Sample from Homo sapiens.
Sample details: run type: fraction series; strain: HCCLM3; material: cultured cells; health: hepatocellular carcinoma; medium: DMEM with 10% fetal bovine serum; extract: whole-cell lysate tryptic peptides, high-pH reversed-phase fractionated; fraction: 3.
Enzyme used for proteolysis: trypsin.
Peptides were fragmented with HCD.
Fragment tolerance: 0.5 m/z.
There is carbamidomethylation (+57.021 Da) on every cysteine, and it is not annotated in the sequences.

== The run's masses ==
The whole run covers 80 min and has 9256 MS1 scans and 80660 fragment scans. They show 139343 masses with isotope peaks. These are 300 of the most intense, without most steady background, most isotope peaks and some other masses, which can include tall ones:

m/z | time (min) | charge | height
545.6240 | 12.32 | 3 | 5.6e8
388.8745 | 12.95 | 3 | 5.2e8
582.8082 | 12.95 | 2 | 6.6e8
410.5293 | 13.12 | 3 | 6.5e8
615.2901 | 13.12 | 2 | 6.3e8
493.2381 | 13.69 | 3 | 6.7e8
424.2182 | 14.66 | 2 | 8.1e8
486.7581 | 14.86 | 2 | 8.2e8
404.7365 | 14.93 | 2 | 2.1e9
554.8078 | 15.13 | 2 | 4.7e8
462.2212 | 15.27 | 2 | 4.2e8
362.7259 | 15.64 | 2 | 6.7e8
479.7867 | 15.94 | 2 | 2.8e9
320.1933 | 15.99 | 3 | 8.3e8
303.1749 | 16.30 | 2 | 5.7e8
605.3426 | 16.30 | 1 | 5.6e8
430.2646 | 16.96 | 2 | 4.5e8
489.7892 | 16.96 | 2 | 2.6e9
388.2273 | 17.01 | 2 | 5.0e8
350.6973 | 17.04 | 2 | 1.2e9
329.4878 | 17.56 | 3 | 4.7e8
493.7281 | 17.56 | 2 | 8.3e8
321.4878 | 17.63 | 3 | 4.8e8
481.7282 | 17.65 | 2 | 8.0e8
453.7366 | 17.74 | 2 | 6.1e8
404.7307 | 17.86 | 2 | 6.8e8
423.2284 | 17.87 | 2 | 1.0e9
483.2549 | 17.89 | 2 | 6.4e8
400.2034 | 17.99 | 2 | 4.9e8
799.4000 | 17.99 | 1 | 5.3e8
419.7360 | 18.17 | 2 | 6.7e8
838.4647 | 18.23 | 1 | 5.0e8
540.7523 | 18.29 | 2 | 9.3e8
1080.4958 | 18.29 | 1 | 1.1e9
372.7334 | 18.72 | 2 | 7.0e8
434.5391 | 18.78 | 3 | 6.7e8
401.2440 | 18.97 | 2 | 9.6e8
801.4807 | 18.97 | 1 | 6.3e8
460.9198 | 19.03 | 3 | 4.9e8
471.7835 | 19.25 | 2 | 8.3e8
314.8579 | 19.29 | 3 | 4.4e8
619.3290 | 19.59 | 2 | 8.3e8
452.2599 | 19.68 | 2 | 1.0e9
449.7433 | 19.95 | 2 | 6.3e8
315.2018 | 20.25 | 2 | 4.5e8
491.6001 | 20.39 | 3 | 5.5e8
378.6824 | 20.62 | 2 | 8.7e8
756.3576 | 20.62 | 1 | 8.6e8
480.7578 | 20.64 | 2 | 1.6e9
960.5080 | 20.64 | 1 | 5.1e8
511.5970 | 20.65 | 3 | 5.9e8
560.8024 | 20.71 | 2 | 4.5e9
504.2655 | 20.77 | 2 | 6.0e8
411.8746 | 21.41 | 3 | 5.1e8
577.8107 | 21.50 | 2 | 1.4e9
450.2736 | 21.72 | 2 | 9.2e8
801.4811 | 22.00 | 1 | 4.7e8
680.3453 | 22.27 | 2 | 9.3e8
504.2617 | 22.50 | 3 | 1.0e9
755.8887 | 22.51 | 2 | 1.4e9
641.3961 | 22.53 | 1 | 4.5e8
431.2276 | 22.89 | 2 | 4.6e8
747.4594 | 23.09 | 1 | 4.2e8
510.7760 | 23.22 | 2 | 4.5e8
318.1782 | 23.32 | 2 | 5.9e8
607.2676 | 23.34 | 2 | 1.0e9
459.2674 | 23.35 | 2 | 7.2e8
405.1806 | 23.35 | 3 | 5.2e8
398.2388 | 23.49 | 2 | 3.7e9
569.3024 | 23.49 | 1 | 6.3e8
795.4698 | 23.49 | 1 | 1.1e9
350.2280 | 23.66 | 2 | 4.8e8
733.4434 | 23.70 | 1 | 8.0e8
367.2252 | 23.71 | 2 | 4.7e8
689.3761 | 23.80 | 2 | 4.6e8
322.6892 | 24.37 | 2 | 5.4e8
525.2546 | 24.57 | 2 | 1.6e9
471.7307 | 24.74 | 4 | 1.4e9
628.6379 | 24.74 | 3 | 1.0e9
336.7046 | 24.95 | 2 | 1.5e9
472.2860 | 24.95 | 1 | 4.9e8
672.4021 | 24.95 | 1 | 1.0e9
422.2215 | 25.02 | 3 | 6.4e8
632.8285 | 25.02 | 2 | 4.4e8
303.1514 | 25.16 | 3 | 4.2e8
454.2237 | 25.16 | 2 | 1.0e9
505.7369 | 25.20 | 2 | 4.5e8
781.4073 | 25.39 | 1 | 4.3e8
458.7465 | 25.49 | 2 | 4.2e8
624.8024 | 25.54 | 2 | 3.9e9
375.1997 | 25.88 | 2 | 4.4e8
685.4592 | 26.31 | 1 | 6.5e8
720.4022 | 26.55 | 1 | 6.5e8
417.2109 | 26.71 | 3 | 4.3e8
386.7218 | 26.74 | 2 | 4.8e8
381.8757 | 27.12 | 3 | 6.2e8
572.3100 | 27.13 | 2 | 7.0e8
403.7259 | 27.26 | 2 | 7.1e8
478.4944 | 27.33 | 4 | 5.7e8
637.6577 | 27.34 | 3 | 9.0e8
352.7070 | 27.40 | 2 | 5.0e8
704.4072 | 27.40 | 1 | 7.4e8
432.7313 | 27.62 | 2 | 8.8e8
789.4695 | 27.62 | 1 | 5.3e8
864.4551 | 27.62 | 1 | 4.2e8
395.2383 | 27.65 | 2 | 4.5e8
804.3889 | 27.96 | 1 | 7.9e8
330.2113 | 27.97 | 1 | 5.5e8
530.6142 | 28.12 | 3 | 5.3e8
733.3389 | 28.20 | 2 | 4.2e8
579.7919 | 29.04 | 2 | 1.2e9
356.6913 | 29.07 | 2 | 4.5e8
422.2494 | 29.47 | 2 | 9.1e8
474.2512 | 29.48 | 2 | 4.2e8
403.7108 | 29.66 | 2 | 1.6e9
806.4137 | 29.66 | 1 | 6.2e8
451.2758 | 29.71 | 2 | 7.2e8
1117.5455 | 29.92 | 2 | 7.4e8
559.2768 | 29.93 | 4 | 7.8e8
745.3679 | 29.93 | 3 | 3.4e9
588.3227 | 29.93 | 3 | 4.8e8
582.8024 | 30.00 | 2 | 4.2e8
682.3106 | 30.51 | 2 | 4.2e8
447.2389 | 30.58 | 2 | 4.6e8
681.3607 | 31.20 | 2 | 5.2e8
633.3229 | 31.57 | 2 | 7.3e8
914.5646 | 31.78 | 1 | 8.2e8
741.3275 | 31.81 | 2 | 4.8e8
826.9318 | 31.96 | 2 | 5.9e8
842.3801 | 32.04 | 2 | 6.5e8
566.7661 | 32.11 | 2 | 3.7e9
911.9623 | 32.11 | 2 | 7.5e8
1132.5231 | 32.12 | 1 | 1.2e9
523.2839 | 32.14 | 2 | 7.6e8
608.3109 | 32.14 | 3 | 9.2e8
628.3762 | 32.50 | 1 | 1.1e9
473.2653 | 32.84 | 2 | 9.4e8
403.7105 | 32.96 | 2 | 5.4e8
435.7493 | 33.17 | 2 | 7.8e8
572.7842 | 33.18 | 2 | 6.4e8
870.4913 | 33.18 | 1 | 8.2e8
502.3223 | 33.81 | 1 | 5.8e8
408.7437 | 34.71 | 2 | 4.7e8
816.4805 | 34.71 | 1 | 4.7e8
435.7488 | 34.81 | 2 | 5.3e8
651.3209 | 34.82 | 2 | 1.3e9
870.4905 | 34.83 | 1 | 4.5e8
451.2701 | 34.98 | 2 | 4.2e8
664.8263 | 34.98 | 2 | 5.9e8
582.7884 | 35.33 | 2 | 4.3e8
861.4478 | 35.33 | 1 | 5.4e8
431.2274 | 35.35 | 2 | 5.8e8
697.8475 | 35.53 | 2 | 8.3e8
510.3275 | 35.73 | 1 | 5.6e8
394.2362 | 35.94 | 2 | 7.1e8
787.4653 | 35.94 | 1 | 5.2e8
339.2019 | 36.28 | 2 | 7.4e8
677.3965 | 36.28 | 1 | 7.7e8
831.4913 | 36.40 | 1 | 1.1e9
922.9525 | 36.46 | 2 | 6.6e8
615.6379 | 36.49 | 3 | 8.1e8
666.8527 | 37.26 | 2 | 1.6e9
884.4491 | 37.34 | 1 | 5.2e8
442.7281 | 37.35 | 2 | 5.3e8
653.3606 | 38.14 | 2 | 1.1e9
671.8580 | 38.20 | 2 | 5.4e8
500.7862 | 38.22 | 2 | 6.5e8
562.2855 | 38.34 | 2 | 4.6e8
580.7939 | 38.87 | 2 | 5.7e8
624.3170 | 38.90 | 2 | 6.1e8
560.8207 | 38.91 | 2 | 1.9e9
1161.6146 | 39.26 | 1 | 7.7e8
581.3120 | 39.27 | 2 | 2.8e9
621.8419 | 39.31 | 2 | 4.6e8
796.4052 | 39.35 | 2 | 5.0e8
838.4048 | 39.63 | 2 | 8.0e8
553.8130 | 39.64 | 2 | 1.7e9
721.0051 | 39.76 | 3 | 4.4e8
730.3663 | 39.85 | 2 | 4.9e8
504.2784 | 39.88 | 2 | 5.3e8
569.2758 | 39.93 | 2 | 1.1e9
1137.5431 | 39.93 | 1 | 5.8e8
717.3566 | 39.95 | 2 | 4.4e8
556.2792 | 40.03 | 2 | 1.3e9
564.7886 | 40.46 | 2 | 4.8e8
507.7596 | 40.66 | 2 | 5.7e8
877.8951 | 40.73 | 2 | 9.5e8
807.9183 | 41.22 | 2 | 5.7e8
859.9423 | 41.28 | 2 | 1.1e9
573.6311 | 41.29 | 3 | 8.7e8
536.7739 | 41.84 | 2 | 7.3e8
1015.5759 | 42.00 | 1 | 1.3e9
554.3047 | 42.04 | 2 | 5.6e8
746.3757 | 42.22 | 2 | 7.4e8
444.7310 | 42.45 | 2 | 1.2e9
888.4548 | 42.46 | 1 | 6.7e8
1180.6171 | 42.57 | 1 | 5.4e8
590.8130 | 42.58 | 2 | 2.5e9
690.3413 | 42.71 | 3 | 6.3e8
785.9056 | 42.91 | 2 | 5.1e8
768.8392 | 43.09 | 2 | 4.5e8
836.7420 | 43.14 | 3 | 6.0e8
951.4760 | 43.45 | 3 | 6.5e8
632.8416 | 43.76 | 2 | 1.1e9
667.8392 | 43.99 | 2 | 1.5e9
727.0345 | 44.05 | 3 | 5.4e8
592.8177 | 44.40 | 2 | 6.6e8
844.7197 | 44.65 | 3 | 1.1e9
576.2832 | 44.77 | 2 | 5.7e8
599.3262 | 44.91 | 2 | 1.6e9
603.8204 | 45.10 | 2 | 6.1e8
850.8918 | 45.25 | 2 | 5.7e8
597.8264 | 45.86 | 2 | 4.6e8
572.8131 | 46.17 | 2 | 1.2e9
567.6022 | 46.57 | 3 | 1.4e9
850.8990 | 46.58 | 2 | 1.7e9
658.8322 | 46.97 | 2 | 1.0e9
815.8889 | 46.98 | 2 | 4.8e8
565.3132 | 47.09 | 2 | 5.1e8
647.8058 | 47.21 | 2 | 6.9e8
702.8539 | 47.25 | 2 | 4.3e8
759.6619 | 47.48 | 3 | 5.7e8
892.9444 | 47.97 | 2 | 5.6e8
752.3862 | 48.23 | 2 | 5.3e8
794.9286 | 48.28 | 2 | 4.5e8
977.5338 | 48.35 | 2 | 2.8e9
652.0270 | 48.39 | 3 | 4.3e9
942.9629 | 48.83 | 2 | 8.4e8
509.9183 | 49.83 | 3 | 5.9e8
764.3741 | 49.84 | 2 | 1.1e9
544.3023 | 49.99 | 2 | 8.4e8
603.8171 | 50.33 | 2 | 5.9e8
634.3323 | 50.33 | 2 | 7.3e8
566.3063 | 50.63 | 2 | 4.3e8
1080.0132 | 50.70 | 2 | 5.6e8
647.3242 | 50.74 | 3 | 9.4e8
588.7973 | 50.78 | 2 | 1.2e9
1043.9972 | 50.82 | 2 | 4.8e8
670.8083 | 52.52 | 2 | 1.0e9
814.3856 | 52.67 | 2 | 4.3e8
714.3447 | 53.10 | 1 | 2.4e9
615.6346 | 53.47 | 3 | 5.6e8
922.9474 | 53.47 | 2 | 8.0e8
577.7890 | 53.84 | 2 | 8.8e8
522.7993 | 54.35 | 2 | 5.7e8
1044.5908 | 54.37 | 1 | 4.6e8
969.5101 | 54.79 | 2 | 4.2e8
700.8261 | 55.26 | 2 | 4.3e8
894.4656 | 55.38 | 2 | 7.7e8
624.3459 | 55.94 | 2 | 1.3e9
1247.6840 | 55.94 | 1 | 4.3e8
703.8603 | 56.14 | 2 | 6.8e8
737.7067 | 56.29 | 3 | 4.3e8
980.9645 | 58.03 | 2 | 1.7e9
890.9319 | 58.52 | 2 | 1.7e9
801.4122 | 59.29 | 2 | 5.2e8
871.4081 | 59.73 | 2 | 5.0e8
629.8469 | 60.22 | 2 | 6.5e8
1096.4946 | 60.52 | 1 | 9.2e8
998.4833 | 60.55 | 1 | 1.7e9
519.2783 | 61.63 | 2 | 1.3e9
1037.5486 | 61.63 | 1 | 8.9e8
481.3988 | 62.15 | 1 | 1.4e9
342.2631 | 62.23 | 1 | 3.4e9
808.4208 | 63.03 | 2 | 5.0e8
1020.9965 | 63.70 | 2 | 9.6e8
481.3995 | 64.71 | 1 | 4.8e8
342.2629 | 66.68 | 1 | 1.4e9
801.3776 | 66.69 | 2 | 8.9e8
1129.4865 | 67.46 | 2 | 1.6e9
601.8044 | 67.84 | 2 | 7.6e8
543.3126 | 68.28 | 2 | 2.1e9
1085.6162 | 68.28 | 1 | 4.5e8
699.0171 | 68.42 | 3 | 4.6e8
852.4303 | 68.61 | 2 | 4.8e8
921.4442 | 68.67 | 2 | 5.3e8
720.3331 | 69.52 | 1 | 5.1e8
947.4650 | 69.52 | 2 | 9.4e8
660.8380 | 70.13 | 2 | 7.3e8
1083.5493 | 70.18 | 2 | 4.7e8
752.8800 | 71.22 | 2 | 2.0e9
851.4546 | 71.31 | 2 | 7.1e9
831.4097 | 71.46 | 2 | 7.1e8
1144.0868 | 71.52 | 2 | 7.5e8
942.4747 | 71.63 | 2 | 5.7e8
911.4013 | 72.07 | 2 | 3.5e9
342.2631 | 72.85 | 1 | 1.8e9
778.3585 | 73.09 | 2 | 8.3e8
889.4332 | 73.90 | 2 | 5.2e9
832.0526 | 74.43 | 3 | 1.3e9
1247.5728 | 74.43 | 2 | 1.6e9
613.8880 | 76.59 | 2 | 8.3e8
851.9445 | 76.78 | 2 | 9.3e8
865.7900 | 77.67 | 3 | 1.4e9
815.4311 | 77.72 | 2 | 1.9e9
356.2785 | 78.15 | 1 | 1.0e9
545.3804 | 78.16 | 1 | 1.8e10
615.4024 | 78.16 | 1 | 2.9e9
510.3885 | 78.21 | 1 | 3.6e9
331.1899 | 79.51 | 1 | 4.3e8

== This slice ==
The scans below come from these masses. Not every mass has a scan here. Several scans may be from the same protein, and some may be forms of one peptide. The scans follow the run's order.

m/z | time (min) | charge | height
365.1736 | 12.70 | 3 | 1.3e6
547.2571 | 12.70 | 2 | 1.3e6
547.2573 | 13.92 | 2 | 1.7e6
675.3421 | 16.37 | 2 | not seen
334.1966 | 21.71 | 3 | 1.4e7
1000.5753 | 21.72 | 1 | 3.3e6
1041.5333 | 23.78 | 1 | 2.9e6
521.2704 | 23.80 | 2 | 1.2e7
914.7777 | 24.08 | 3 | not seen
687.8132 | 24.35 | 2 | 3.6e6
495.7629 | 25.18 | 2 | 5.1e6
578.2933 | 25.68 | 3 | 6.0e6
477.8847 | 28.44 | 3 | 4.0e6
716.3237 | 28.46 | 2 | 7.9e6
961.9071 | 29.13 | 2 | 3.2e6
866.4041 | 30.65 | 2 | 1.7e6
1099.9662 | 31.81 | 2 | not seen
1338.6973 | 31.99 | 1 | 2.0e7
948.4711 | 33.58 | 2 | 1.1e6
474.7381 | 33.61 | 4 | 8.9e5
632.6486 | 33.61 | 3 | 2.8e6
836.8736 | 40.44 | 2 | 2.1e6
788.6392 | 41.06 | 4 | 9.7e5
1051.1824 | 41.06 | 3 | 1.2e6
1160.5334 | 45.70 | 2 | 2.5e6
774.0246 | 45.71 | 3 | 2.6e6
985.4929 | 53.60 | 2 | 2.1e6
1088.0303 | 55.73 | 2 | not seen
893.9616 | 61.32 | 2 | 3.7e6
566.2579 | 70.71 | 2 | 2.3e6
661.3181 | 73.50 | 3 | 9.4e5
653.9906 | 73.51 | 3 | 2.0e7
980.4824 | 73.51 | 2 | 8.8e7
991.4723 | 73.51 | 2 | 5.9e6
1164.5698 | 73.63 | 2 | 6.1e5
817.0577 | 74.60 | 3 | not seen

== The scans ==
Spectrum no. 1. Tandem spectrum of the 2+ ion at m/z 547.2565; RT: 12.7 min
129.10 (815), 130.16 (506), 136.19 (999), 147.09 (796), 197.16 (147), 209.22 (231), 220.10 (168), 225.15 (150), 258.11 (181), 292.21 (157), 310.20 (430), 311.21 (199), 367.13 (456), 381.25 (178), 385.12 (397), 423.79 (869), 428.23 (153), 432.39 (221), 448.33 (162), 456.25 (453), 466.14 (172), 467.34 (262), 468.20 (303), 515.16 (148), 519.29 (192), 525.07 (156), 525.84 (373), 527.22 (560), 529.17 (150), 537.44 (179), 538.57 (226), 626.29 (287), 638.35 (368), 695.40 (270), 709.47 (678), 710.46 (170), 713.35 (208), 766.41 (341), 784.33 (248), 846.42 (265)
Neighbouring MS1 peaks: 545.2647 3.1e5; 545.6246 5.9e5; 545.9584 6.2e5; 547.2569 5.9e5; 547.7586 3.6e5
Interpreted peaks:
ion	m/z
y1	147.09
y2	310.20
y3	381.25
y4	468.20
y6	638.35
y7	709.47
y8	846.42
y8^2	423.79
y9^2	467.34
b3	385.12
b4	456.25
b5	527.22
b6	626.29
b7	713.35
b8	784.33
y1-H2O	129.10
y2-H2O	292.21
b3-H2O	367.13
b7-H2O	695.40
a2	220.10
a4	428.23
precursor-H2O^2	538.57
immonium Y	136.19
y7 13C	710.46
Proposed sequence: CSHAAVSAYK (99%)

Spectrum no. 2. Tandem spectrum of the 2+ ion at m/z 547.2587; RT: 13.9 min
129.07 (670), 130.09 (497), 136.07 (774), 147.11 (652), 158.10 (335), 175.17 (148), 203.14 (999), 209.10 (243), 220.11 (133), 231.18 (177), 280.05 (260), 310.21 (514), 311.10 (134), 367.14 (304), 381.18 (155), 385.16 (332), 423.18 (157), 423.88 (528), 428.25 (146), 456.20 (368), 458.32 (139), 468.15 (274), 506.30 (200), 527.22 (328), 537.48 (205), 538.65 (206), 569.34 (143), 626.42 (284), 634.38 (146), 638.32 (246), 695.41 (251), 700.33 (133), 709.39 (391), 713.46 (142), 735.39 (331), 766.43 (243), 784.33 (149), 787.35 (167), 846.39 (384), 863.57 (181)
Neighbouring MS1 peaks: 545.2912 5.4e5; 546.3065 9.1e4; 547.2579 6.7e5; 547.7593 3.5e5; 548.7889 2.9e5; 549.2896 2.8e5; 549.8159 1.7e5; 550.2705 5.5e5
The same precursor as scan 1. Recurring here: scan 1's y1, y2, y3, y4, y6, y7, y8 and y8^2.
Interpreted peaks:
ion	m/z
y1	147.11
y2	310.21
y3	381.18
y4	468.15
y6	638.32
y7	709.39
y8	846.39
y8^2	423.88
b3	385.16
b4	456.20
b5	527.22
b6	626.42
b7	713.46
b8	784.33
y1-H2O	129.07
b3-H2O	367.14
b8-H2O	766.43
a2	220.11
a4	428.25
immonium Y	136.07
Proposed sequence: CSHAAVSAYK (99%)

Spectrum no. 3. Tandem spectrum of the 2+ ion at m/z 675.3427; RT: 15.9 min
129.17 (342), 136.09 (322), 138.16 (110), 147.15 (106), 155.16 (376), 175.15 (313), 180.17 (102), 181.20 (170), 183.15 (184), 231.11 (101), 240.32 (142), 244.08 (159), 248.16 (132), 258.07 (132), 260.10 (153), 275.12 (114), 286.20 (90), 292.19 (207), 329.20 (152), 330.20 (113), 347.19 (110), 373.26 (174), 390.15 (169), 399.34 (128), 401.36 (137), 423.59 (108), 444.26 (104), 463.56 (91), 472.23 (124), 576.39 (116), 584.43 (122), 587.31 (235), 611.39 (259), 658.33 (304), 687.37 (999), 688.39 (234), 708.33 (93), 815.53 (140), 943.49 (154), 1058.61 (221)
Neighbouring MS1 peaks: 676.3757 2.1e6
Interpreted peaks:
ion	m/z
y1	175.15
y7	687.37
y8	815.53
y9	943.49
y9^2	472.23
y10	1058.61
b2	292.19
b2-NH3	275.12
b3-NH3	390.15
y7 13C	688.39
Proposed sequence: YQDQKPGTSGLR (90%)

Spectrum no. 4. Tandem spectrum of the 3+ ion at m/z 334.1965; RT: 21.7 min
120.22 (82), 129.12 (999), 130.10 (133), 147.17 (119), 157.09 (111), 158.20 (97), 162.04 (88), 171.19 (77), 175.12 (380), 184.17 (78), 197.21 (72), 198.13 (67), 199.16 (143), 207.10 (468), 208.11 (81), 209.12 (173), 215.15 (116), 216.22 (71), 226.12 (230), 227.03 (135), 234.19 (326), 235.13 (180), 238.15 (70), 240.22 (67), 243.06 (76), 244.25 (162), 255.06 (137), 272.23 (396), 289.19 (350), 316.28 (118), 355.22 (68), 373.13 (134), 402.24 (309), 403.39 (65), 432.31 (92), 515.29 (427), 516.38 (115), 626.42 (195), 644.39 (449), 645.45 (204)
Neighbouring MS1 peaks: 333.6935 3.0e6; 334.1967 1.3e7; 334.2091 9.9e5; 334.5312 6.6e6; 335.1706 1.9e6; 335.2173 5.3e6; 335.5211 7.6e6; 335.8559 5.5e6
Interpreted peaks:
ion	m/z
y1	175.12
y3	402.24
y6^2	373.13
b2^2	129.12
b4^2	207.10
y1-H2O	157.09
b2-NH3	240.22
y3 13C	403.39
Proposed sequence: KQVGWRAR (95%)

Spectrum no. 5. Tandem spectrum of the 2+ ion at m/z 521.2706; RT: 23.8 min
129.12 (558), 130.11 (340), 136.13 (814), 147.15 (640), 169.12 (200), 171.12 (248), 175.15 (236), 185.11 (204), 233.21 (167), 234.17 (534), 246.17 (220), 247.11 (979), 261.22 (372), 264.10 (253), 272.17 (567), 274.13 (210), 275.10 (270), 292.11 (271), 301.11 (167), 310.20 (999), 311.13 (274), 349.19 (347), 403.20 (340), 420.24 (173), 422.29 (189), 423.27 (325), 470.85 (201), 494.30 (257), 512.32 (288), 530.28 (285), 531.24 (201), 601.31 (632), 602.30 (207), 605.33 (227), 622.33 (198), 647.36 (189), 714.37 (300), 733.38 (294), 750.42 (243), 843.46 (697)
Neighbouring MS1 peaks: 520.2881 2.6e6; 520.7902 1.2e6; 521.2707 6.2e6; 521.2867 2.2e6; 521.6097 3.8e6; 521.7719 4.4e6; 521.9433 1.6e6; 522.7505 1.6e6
Interpreted peaks:
ion	m/z
y1	147.15
y2	310.20
y3	423.27
y4	494.30
y5	622.33
y6	750.42
b2	292.11
b3	420.24
y1-H2O	129.12
y5-NH3	605.33
y6-NH3	733.38
b2-H2O	274.13
b2-NH3	275.10
b3-NH3	403.20
b4-H2O	530.28
b5-H2O	601.31
b6-H2O	714.37
a2	264.10
precursor-H2O^2	512.32
immonium Y	136.13
Proposed sequence: QYQQAIYK (99%)

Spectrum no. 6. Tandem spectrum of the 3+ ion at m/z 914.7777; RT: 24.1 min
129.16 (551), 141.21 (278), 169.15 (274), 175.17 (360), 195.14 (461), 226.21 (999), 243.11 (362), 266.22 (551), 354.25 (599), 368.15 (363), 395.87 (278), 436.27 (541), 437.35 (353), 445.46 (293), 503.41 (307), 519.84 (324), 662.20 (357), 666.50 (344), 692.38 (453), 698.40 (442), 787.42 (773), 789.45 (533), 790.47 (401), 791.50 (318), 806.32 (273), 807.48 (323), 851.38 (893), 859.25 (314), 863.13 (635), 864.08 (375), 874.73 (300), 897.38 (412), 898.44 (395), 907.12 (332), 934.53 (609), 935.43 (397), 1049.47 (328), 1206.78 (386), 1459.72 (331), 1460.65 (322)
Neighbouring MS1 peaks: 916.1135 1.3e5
Interpreted peaks:
ion	m/z
y1	175.17
y6	692.38
y7	806.32
y8	934.53
y9	1049.47
y13	1459.72
y16^2	863.13
b8^2	445.46
y8 13C	935.43
y13 13C	1460.65
Proposed sequence: NDPKPLPQQPPAPANQDQNSSQNTR (90%)

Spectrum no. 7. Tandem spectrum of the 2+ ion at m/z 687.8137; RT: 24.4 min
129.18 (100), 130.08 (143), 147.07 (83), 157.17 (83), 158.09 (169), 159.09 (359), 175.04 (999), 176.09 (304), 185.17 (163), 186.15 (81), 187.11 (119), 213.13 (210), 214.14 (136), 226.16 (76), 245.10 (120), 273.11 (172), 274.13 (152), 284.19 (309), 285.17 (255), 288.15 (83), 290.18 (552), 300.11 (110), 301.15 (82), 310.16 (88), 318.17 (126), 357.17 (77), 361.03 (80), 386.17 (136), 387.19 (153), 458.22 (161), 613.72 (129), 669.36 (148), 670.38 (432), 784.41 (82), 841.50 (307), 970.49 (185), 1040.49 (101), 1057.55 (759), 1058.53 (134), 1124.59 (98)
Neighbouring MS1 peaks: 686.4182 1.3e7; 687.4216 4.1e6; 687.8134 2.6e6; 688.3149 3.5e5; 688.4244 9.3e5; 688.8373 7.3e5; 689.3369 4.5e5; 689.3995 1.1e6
Interpreted peaks:
ion	m/z
y1	175.04
y2	288.15
y6	670.38
y7	784.41
y8	841.50
y9	970.49
y10	1057.55
b2	318.17
y1-H2O	157.17
y1-NH3	158.09
y10-NH3	1040.49
b2-H2O	300.11
b3-H2O	387.19
a2	290.18
immonium W	159.09
y10 13C	1058.53
Proposed sequence: MWSEGNGSHTIR (99%)

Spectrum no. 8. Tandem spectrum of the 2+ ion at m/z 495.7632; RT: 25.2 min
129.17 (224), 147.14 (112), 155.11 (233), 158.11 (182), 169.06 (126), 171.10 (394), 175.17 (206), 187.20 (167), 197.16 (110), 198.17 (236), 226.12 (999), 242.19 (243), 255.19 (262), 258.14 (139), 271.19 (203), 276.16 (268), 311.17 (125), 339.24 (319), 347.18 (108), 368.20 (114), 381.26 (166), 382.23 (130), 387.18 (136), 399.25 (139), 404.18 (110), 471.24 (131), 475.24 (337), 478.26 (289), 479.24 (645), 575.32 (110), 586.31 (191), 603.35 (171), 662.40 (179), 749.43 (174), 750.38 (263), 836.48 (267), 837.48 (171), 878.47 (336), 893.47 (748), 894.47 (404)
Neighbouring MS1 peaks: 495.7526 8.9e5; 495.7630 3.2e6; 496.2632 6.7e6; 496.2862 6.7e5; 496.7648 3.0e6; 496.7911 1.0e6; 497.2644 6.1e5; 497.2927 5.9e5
Interpreted peaks:
ion	m/z
y1	175.17
y5	575.32
y6	662.40
y7	749.43
y8	836.48
y9	893.47
b2	155.11
b3	242.19
y1-NH3	158.11
y2-NH3	271.19
b4-H2O	311.17
y8 13C	837.48
y9 13C	894.47
Proposed sequence: PGSSSSLSLR (99%)

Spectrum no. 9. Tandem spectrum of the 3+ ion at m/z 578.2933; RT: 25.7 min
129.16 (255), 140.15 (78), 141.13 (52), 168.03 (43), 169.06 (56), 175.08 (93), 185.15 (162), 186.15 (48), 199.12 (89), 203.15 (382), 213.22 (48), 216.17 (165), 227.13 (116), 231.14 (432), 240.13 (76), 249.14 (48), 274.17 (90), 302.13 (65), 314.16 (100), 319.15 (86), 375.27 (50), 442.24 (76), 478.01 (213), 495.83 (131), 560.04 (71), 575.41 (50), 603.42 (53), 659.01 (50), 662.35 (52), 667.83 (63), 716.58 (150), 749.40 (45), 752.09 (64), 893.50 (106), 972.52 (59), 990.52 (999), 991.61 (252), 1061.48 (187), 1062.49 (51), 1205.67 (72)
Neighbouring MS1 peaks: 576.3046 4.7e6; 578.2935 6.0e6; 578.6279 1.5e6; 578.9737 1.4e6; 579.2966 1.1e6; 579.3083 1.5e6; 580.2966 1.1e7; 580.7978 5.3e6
Relative to scan 8, the neutral mass is about 742.35 Da heavier. Shared peaks include that scan's y1, y5, y6, y7 and y9.
Interpreted peaks:
ion	m/z
y1	175.08
y3	375.27
y5	575.41
y6	662.35
y7	749.40
y9	893.50
y10	990.52
y10^2	495.83
y11^2	560.04
y12	1205.67
y12^2	603.42
y13^2	667.83
y14^2	716.58
y14^3	478.01
y15^2	752.09
b2	231.14
b3	302.13
y10-H2O	972.52
y13-H2O^2	659.01
b2-H2O	213.22
a2	203.15
a3	274.17
y10 13C	991.61
Proposed sequence: TEAPESKPGSSSSLSLR (99%)

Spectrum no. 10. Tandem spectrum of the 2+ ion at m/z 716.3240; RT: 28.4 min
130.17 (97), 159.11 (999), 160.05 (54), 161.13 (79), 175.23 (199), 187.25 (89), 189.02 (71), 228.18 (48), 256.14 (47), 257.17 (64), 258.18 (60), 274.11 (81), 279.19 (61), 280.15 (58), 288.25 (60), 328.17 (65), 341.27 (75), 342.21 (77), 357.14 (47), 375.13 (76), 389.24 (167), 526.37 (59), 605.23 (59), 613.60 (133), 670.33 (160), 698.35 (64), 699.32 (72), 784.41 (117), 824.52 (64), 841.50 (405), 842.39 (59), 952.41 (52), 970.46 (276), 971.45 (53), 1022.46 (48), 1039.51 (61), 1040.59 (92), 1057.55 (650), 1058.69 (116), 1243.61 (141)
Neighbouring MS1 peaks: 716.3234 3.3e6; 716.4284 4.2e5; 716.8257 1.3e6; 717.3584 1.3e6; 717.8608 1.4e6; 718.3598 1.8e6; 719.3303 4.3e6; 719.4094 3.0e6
Compared with scan 7, the neutral mass is about 57.02 Da heavier. Shared peaks include scan 7's y1, y2, y6, y7, y8, y9 and y10. Shifted by that mass: that scan's b2 to 375.13 (b3 here).
Interpreted peaks:
ion	m/z
y1	175.23
y2	288.25
y3	389.24
y4	526.37
y6	670.33
y7	784.41
y8	841.50
y9	970.46
y10	1057.55
y11	1243.61
b2	189.02
b3	375.13
y8-NH3	824.52
y9-H2O	952.41
y10-H2O	1039.51
b3-H2O	357.14
a2	161.13
immonium W	159.11
y8 13C	842.39
y9 13C	971.45
y10 13C	1058.69
Proposed sequence: GMWSEGNGSHTIR (99%)

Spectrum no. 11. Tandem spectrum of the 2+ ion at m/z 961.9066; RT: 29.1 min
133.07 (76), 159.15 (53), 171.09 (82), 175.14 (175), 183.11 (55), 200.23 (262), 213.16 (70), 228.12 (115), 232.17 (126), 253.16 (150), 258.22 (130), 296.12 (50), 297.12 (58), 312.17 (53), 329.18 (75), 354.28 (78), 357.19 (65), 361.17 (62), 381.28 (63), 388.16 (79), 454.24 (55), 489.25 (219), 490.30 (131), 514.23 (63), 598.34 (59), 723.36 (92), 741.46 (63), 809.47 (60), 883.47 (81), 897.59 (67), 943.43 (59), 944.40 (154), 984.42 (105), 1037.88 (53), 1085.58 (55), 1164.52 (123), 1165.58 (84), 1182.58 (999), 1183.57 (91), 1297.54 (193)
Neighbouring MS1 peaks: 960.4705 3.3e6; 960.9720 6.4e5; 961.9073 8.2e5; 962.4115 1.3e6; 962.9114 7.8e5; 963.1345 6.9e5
Interpreted peaks:
ion	m/z
y1	175.14
y2	232.17
y3	361.17
y6	723.36
y7	883.47
y8	984.42
y9	1085.58
y10	1182.58
y11	1297.54
b2	228.12
b3	388.16
b6	741.46
y10-H2O	1164.52
a2	200.23
a5	598.34
b4 or y4	489.25
y10-H2O 13C	1165.58
y10 13C	1183.57
Proposed sequence: NLCTHDPTTCSFQEGR (99%)

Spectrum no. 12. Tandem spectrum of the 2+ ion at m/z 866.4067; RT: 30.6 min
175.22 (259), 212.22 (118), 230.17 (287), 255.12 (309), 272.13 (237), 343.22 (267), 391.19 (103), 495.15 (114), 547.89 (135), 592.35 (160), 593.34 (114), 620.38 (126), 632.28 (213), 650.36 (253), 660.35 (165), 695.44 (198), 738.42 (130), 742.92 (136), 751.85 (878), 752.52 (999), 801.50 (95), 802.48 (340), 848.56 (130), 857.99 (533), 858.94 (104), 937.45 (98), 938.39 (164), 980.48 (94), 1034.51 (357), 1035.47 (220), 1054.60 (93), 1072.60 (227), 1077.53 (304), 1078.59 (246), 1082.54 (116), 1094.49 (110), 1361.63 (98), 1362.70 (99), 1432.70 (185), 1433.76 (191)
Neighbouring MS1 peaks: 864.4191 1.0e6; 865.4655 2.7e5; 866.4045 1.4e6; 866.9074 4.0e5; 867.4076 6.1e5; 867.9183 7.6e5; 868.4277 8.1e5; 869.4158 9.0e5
Interpreted peaks:
ion	m/z
y1	175.22
y2	272.13
y5	593.34
y6	650.36
y7	801.50
y10	1094.49
y10^2	547.89
y14^2	751.85
b2	230.17
b10	1082.54
y2-NH3	255.12
y6-H2O	632.28
y9-NH3	980.48
y10-NH3	1077.53
y14-H2O^2	742.92
b2-H2O	212.22
b6-H2O	620.38
a13	1361.63
a14	1432.70
b3 or y3	343.22
y13^2 or b13^2	695.44
y10-NH3 13C	1078.59
Proposed sequence: NDIASHPPVEGSYAPR plus a sodium ion in place of a proton (+21.982 Da), site not determined (90%)

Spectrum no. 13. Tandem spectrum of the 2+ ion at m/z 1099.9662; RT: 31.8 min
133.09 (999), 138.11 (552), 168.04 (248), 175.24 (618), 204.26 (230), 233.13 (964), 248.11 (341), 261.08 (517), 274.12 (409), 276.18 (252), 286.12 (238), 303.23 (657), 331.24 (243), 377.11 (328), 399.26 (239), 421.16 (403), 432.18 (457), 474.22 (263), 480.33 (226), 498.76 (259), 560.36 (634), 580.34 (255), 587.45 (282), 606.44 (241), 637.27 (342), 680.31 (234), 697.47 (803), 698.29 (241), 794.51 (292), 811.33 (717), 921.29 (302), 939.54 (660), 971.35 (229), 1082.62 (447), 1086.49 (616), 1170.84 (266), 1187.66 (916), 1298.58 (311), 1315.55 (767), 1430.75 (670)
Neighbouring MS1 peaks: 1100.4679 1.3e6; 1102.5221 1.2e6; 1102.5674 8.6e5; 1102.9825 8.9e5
Interpreted peaks:
ion	m/z
y1	175.24
y2	303.23
y3	432.18
y4	560.36
y5	697.47
y6	811.33
y7	939.54
y8	1086.49
y9	1187.66
y10	1315.55
y11	1430.75
b2	261.08
b3	421.16
y2-NH3	286.12
y5-NH3	680.31
y6-NH3	794.51
a2	233.13
a4	480.33
y5 13C	698.29
Proposed sequence: LFCSTCDQTFQNHQEQR (99%)

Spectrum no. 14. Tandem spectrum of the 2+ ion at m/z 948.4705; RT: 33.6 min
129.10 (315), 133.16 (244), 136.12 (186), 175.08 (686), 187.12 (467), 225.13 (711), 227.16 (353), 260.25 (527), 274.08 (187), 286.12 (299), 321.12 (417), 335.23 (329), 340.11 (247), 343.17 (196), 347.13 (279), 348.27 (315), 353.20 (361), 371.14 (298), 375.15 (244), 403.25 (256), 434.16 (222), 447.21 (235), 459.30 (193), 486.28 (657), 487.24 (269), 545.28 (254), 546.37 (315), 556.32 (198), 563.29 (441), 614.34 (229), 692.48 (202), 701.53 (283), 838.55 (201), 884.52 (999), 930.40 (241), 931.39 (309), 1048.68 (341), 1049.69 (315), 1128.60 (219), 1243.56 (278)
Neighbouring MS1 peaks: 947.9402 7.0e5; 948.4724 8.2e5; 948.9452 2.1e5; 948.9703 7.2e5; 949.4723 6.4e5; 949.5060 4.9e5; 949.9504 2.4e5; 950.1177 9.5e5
Interpreted peaks:
ion	m/z
y2	260.25
y4	486.28
y5	614.34
y6	701.53
y7	838.55
y9	1048.68
b2	187.12
b3	286.12
y1-H2O	129.10
y4 13C	487.24
Proposed sequence: GEVCCIEPLHSKPELK (99%)

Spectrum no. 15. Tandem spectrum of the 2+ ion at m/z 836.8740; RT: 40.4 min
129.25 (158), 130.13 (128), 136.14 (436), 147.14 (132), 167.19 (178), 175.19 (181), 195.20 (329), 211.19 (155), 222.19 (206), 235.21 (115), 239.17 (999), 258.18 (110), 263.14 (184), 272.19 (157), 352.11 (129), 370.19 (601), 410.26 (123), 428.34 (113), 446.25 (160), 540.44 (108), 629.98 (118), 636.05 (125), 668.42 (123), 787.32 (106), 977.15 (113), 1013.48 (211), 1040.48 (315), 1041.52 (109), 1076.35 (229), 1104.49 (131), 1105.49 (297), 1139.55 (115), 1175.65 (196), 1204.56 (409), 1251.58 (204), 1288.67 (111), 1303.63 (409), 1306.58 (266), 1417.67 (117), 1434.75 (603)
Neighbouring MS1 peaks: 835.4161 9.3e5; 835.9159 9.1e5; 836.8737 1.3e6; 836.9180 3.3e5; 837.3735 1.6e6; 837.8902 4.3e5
Interpreted peaks:
ion	m/z
y1	147.14
y9	1105.49
y10	1204.56
y11	1303.63
y12	1434.75
b2	239.17
b3	370.19
b11	1251.58
y2-NH3	258.18
y12-NH3	1417.67
b3-H2O	352.11
a2	211.19
Proposed sequence: THMVVANTMEDFQK + a sodium ion in place of a proton (+21.982 Da) (site open) (40%)

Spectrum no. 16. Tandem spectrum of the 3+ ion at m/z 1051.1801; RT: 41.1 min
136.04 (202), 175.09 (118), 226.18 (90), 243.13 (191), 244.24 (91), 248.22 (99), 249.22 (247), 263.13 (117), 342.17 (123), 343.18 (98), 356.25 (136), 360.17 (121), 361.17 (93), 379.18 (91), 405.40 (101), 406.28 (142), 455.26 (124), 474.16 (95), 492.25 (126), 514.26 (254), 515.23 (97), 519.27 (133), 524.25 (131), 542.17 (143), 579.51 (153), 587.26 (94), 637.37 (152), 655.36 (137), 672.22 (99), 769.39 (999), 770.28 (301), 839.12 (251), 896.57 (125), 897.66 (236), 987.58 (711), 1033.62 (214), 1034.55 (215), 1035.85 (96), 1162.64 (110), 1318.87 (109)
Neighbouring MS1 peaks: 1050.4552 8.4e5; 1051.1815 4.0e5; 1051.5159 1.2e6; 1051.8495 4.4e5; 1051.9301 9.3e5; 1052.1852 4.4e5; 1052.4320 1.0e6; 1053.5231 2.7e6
Interpreted peaks:
ion	m/z
y1	175.09
y5	514.26
y7	672.22
y8	769.39
y10	1034.55
y11	1162.64
y17^2	839.12
y18^2	896.57
b4	519.27
y7-NH3	655.36
a2	249.22
immonium Y	136.04
y5 13C	515.23
y8 13C	770.28
Proposed sequence: IYQNIQDGSLDLN(deam)AAESGVQHKPSAPQGGR (85%)

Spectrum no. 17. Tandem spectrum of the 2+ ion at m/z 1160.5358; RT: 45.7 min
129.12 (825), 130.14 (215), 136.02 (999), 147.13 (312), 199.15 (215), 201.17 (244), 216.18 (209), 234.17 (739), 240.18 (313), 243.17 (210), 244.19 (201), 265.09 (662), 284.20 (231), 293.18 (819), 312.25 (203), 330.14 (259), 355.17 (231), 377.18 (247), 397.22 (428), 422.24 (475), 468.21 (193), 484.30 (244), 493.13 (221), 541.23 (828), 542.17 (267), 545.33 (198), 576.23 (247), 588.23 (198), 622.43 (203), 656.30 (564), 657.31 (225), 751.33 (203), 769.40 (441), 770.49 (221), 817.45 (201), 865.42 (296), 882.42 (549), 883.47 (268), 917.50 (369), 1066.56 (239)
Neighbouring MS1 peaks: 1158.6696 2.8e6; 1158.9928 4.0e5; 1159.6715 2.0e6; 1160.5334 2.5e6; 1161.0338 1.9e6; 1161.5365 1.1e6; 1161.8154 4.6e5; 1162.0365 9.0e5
Interpreted peaks:
ion	m/z
y1	147.13
y2	234.17
y3	397.22
y4	484.30
y5	541.23
y6	656.30
y7	769.40
y8	882.42
y10	1066.56
b2	293.18
b3	422.24
b4	493.13
b5	622.43
b7	865.42
y1-H2O	129.12
y2-H2O	216.18
y7-H2O	751.33
a2	265.09
y5 13C	542.17
y6 13C	657.31
y7 13C	770.49
y8 13C	883.47
Proposed sequence: YEEAEKDCTQAILLDGSYSK (99%)

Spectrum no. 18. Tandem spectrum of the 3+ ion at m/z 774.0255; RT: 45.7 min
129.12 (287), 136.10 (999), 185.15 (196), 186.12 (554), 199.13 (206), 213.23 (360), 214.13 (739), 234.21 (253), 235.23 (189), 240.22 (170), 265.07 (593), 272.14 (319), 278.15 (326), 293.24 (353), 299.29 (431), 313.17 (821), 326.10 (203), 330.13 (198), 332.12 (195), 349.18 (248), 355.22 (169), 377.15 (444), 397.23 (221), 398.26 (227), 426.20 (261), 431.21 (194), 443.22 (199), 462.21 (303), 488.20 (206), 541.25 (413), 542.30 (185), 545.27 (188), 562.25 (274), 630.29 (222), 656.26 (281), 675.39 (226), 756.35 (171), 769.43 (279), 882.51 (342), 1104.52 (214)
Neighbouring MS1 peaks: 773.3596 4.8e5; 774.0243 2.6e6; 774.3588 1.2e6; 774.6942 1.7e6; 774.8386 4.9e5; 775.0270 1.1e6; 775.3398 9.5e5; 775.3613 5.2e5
Same neutral mass as scan 17, at another charge and at about the same time. Recurring here: that scan's b2, y2, y3, y5, y6, y7 and y8.
Interpreted peaks:
ion	m/z
y2	234.21
y3	397.23
y3^2	199.13
y5	541.25
y6	656.26
y7	769.43
y8	882.51
b2	293.24
y1-H2O	129.12
a2	265.07
immonium Y	136.10
y5 13C	542.30
Proposed sequence: YEEAEKDCTQAILLDGSYSK (90%)

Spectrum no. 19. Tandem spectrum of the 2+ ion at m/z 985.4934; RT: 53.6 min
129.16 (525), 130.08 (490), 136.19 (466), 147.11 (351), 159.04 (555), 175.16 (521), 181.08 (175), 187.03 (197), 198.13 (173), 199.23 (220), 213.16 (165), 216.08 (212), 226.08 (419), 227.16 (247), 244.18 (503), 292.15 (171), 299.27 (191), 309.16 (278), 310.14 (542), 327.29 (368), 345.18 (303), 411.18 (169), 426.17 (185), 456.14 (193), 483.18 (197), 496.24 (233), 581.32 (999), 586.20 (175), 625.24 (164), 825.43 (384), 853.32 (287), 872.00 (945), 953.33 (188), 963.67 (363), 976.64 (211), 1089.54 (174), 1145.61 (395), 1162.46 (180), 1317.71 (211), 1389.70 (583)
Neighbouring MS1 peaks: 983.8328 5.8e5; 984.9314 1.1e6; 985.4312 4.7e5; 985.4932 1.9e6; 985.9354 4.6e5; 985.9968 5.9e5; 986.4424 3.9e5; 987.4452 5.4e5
Interpreted peaks:
ion	m/z
y1	175.16
y5	581.32
y7	825.43
y11	1317.71
y16^2	872.00
b11	1145.61
b13	1389.70
precursor-H2O^2	976.64
Proposed sequence: KVPGVTAIELDEDTGTFR with a sodium ion in place of a proton (+21.982 Da); the site is not settled (40%)

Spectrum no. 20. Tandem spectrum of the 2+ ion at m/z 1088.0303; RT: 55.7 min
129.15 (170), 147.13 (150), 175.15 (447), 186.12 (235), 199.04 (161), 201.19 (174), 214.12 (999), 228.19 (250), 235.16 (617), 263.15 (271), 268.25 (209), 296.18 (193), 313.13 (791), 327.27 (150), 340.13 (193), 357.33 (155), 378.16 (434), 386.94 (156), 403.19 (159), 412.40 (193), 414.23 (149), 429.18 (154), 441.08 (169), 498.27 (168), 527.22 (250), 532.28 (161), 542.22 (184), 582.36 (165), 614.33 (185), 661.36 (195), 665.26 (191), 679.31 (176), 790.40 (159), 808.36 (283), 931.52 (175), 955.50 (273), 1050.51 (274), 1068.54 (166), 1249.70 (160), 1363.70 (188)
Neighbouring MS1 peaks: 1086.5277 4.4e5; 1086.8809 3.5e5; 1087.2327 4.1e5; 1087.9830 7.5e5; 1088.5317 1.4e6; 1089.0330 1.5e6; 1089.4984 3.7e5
Interpreted peaks:
ion	m/z
y1	147.13
y5	665.26
y7	931.52
b2	214.12
b3	313.13
b4	412.40
y1-H2O	129.15
b3-NH3	296.18
b12-H2O	1363.70
a2	186.12
Proposed sequence: VNVVQYPELSDHEFIEEK (90%)

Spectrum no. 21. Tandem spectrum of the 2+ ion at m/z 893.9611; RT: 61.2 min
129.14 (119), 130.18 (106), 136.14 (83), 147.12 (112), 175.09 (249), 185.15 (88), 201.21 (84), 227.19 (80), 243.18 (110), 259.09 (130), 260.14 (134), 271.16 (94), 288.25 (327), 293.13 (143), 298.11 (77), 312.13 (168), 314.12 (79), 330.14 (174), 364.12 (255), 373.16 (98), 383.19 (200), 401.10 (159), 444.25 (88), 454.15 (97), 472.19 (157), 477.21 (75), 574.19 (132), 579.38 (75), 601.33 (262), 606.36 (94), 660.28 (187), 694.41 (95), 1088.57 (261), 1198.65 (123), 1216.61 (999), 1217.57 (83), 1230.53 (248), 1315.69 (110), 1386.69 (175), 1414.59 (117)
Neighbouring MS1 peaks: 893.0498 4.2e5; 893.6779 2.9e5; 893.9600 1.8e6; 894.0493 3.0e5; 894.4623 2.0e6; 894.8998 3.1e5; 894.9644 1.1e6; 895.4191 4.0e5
Interpreted peaks:
ion	m/z
y1	147.12
y2	260.14
y4	444.25
y6	694.41
y12	1216.61
y13	1315.69
y14	1386.69
b2	259.09
b3	330.14
b4	401.10
b5	472.19
b13	1230.53
b15	1414.59
y1-H2O	129.14
y2-NH3	243.18
y12-H2O	1198.65
b3-H2O	312.13
b4-H2O	383.19
b5-H2O	454.15
y3 or a4	373.16
y12 13C	1217.57
Proposed sequence: EEAAAVPAAAPDDLALLK + a sodium ion in place of a proton (+21.982 Da) (site open) (90%)

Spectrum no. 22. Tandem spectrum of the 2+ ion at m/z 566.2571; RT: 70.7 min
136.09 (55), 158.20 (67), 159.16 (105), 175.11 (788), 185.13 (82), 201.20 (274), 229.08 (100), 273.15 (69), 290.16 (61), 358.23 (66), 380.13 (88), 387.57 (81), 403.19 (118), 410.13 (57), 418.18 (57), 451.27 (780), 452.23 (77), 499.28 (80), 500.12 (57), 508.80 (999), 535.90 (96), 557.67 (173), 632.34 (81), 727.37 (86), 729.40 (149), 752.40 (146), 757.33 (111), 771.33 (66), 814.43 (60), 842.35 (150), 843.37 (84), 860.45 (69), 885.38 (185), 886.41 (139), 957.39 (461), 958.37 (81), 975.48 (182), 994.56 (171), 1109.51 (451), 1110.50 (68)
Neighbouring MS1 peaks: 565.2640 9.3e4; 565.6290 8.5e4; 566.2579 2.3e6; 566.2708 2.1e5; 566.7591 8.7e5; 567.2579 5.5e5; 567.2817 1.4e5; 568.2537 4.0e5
Interpreted peaks:
ion	m/z
y1	175.11
y2	290.16
y6	752.40
y8^2	508.80
b2	229.08
b3	380.13
b4	451.27
b7	842.35
b8	957.39
y1-NH3	158.20
y2-NH3	273.15
y7-H2O	885.38
a2	201.20
a7	814.43
b7 13C	843.37
b8 13C	958.37
Proposed sequence: DLEALMFDR + a sodium ion in place of a proton (+21.982 Da) (site open) (90%)

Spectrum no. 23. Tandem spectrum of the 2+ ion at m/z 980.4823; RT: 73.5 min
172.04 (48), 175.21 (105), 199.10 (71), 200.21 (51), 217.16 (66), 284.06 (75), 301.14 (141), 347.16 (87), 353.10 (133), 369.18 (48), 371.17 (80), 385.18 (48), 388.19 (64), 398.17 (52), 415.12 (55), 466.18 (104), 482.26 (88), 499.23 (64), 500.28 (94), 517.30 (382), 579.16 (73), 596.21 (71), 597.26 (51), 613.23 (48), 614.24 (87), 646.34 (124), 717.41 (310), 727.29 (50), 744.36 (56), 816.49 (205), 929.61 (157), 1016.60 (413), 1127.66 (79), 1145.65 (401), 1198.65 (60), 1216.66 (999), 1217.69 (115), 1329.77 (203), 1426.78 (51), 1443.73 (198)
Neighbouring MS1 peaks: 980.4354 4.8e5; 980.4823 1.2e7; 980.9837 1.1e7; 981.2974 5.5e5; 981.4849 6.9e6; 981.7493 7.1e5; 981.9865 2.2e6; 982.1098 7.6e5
Interpreted peaks:
ion	m/z
y1	175.21
y3	347.16
y5	517.30
y6	646.34
y7	717.41
y8	816.49
y9	929.61
y10	1016.60
y11	1145.65
y12	1216.66
y13	1329.77
b2	217.16
b4	388.19
b7	744.36
y11-H2O	1127.66
y12-H2O	1198.65
b2-H2O	199.10
b4-NH3	371.17
b5-H2O	499.23
b6-H2O	613.23
b6-NH3	614.24
b7-NH3	727.29
b5-NH3 or y5-NH3	500.28
b14 or y14	1443.73
y12 13C	1217.69
Proposed sequence: DTNGENIAESLVAEGLATR (99%)

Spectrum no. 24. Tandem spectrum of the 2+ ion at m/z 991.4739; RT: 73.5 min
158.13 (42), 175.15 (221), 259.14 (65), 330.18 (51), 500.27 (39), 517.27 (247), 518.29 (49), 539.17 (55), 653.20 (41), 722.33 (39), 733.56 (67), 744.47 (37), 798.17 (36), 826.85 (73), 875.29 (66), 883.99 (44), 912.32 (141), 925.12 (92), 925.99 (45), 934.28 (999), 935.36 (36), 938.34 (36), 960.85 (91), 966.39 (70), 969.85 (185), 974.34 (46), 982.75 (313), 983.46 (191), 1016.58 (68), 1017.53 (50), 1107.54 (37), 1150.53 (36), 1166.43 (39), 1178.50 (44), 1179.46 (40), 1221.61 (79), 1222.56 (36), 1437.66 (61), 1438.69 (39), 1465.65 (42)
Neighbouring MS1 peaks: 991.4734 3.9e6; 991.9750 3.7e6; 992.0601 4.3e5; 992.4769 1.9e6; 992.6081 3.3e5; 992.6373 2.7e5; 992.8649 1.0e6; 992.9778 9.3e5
Compared with scan 23, the neutral mass is about 21.98 Da heavier. Shared peaks include that scan's y1, y5 and y10.
Interpreted peaks:
ion	m/z
y1	175.15
y5	517.27
y10	1016.58
y14^2	722.33
y18^2	934.28
b5	539.17
b6	653.20
b9	966.39
b11	1166.43
b14	1465.65
y1-NH3	158.13
y2-NH3	259.14
y3-NH3	330.18
y5-NH3	500.27
y18-H2O^2	925.12
a9	938.34
a14	1437.66
precursor-H2O^2	982.75
y5 13C	518.29
y10 13C	1017.53
Proposed sequence: DTNGENIAESLVAEGLATR, carrying a sodium ion in place of a proton (+21.982 Da) at an undetermined site (90%)

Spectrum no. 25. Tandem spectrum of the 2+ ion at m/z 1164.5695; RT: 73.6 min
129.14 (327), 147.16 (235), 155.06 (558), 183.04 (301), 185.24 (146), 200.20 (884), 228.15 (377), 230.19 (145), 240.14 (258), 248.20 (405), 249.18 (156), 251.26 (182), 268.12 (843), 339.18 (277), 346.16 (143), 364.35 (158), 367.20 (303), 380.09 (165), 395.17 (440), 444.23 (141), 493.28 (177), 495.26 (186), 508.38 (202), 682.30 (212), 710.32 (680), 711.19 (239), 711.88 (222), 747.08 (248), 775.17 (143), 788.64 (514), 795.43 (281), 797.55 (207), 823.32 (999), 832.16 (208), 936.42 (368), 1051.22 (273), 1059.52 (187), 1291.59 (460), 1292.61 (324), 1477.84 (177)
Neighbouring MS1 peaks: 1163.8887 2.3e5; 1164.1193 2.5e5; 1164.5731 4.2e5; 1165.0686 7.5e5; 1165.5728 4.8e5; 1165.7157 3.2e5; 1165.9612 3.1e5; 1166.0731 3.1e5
Interpreted peaks:
ion	m/z
y1	147.16
y2	248.20
y3	395.17
y4	508.38
y11	1291.59
y13	1477.84
y19^2	1051.22
b2	228.15
b5	495.26
y1-H2O	129.14
y2-H2O	230.19
b4-H2O	364.35
a2	200.20
y11 13C	1292.61
Proposed sequence: NLPGLVQEGEPFSEEATLFTK and a sodium ion in place of a proton (+21.982 Da), position not fixed by the fragments (40%)

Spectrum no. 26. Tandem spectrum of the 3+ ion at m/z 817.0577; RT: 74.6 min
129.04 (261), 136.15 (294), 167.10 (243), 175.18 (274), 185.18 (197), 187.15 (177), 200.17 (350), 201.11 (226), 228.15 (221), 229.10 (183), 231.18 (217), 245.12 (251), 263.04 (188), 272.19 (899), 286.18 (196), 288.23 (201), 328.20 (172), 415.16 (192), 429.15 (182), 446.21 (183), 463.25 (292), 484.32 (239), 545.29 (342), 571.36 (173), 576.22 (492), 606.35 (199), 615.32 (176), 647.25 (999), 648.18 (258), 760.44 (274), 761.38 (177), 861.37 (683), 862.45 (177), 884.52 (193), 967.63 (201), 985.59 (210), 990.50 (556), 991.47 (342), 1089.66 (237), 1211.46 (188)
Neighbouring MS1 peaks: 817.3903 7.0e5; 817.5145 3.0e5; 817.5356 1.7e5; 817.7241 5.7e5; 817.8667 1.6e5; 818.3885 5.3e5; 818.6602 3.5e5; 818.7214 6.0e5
Interpreted peaks:
ion	m/z
y1	175.18
y3	463.25
y4	576.22
y5	647.25
y6	760.44
y7	861.37
y8	990.50
y9	1089.66
y9^2	545.29
b2	245.12
b4	429.15
b8	884.52
b11^2	615.32
y2-NH3	286.18
y3-NH3	446.21
b11-H2O^2	606.35
y5 13C	648.18
y7 13C	862.45
y8 13C	991.47
Proposed sequence: EDPSLKDVEDTMVETIALCQR (99%)

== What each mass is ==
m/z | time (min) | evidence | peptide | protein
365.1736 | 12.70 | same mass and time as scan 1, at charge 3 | CSHAAVSAYK | PTRH2
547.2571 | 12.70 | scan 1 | CSHAAVSAYK | PTRH2
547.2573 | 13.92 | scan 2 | CSHAAVSAYK | PTRH2
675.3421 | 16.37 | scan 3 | YQDQKPGTSGLR | PGM1
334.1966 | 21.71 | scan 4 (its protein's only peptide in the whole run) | KQVGWRAR | DENND3 (rests on one peptide)
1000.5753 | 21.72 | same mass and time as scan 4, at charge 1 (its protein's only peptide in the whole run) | KQVGWRAR | DENND3 (rests on one peptide)
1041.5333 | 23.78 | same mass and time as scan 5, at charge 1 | QYQQAIYK | PRMT5
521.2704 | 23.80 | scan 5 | QYQQAIYK | PRMT5
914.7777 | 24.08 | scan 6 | NDPKPLPQQPPAPANQDQNSSQNTR | BCL9
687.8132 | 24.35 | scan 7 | MWSEGNGSHTIR | SND1
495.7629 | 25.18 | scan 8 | PGSSSSLSLR | CLN3
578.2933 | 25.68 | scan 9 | TEAPESKPGSSSSLSLR | CLN3
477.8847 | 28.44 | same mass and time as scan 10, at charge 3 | GMWSEGNGSHTIR | SND1
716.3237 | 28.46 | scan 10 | GMWSEGNGSHTIR | SND1
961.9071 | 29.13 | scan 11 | NLCTHDPTTCSFQEGR | PLXNA2
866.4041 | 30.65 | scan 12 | NDIASHPPVEGSYAPR with a sodium ion in place of a proton (+21.982 Da) (unlocalised) | SND1
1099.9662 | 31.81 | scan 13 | LFCSTCDQTFQNHQEQR | ANKZF1
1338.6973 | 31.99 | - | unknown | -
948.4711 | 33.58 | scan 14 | GEVCCIEPLHSKPELK | VPS8
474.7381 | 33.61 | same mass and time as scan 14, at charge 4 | GEVCCIEPLHSKPELK | VPS8
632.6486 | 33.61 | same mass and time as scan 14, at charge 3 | GEVCCIEPLHSKPELK | VPS8
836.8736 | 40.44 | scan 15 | THMVVANTMEDFQK, carrying a sodium ion in place of a proton (+21.982 Da) at an undetermined site (only a guess) | EPRS1, if the peptide is right
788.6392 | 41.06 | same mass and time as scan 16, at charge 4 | IYQNIQDGSLDLN(deam)AAESGVQHKPSAPQGGR | RAB14
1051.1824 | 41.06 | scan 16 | IYQNIQDGSLDLN(deam)AAESGVQHKPSAPQGGR | RAB14
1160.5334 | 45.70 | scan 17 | YEEAEKDCTQAILLDGSYSK | RPAP3
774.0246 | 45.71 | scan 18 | YEEAEKDCTQAILLDGSYSK | RPAP3
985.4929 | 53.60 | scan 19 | KVPGVTAIELDEDTGTFR + a sodium ion in place of a proton (+21.982 Da) (site open) (only a guess) | FXR1, if the peptide is right
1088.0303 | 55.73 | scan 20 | VNVVQYPELSDHEFIEEK | ANAPC1
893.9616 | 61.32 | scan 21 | EEAAAVPAAAPDDLALLK + a sodium ion in place of a proton (+21.982 Da) (site open) | MTDH
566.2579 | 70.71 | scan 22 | DLEALMFDR + a sodium ion in place of a proton (+21.982 Da) (site open) | PGM1
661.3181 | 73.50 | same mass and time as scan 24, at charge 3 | DTNGENIAESLVAEGLATR with a sodium ion in place of a proton (+21.982 Da); the site is not settled | SND1
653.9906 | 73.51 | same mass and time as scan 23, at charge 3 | DTNGENIAESLVAEGLATR | SND1
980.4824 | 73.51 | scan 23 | DTNGENIAESLVAEGLATR | SND1
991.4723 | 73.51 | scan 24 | DTNGENIAESLVAEGLATR with a sodium ion in place of a proton (+21.982 Da) (unlocalised) | SND1
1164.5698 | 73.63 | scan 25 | NLPGLVQEGEPFSEEATLFTK, carrying a sodium ion in place of a proton (+21.982 Da) at an undetermined site (only a guess) | SND1, if the peptide is right
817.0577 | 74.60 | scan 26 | EDPSLKDVEDTMVETIALCQR | VPS8

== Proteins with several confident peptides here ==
- Scans 3 and 22: 2 peptides of Phosphoglucomutase-1 (PGM1, P36871). These scans cover residues 12-23 and 444-452 of its 562 residues.
- Scans 7, 10, 12, 23 and 24: 4 peptides of Staphylococcal nuclease domain-containing protein 1 (SND1, Q7KZF4). These scans cover residues 117-135, 162-174 and 716-731 of its 910 residues. Scan 25 may belong here too.
- Scans 8 and 9: 2 peptides of Battenin (CLN3, Q13286). These scans cover residues 256-272 of its 438 residues.
- Scans 14 and 26: 2 peptides of Vacuolar protein sorting-associated protein 8 homolog (VPS8, Q8N3P4). These scans cover residues 293-308 and 1109-1129 of its 1428 residues.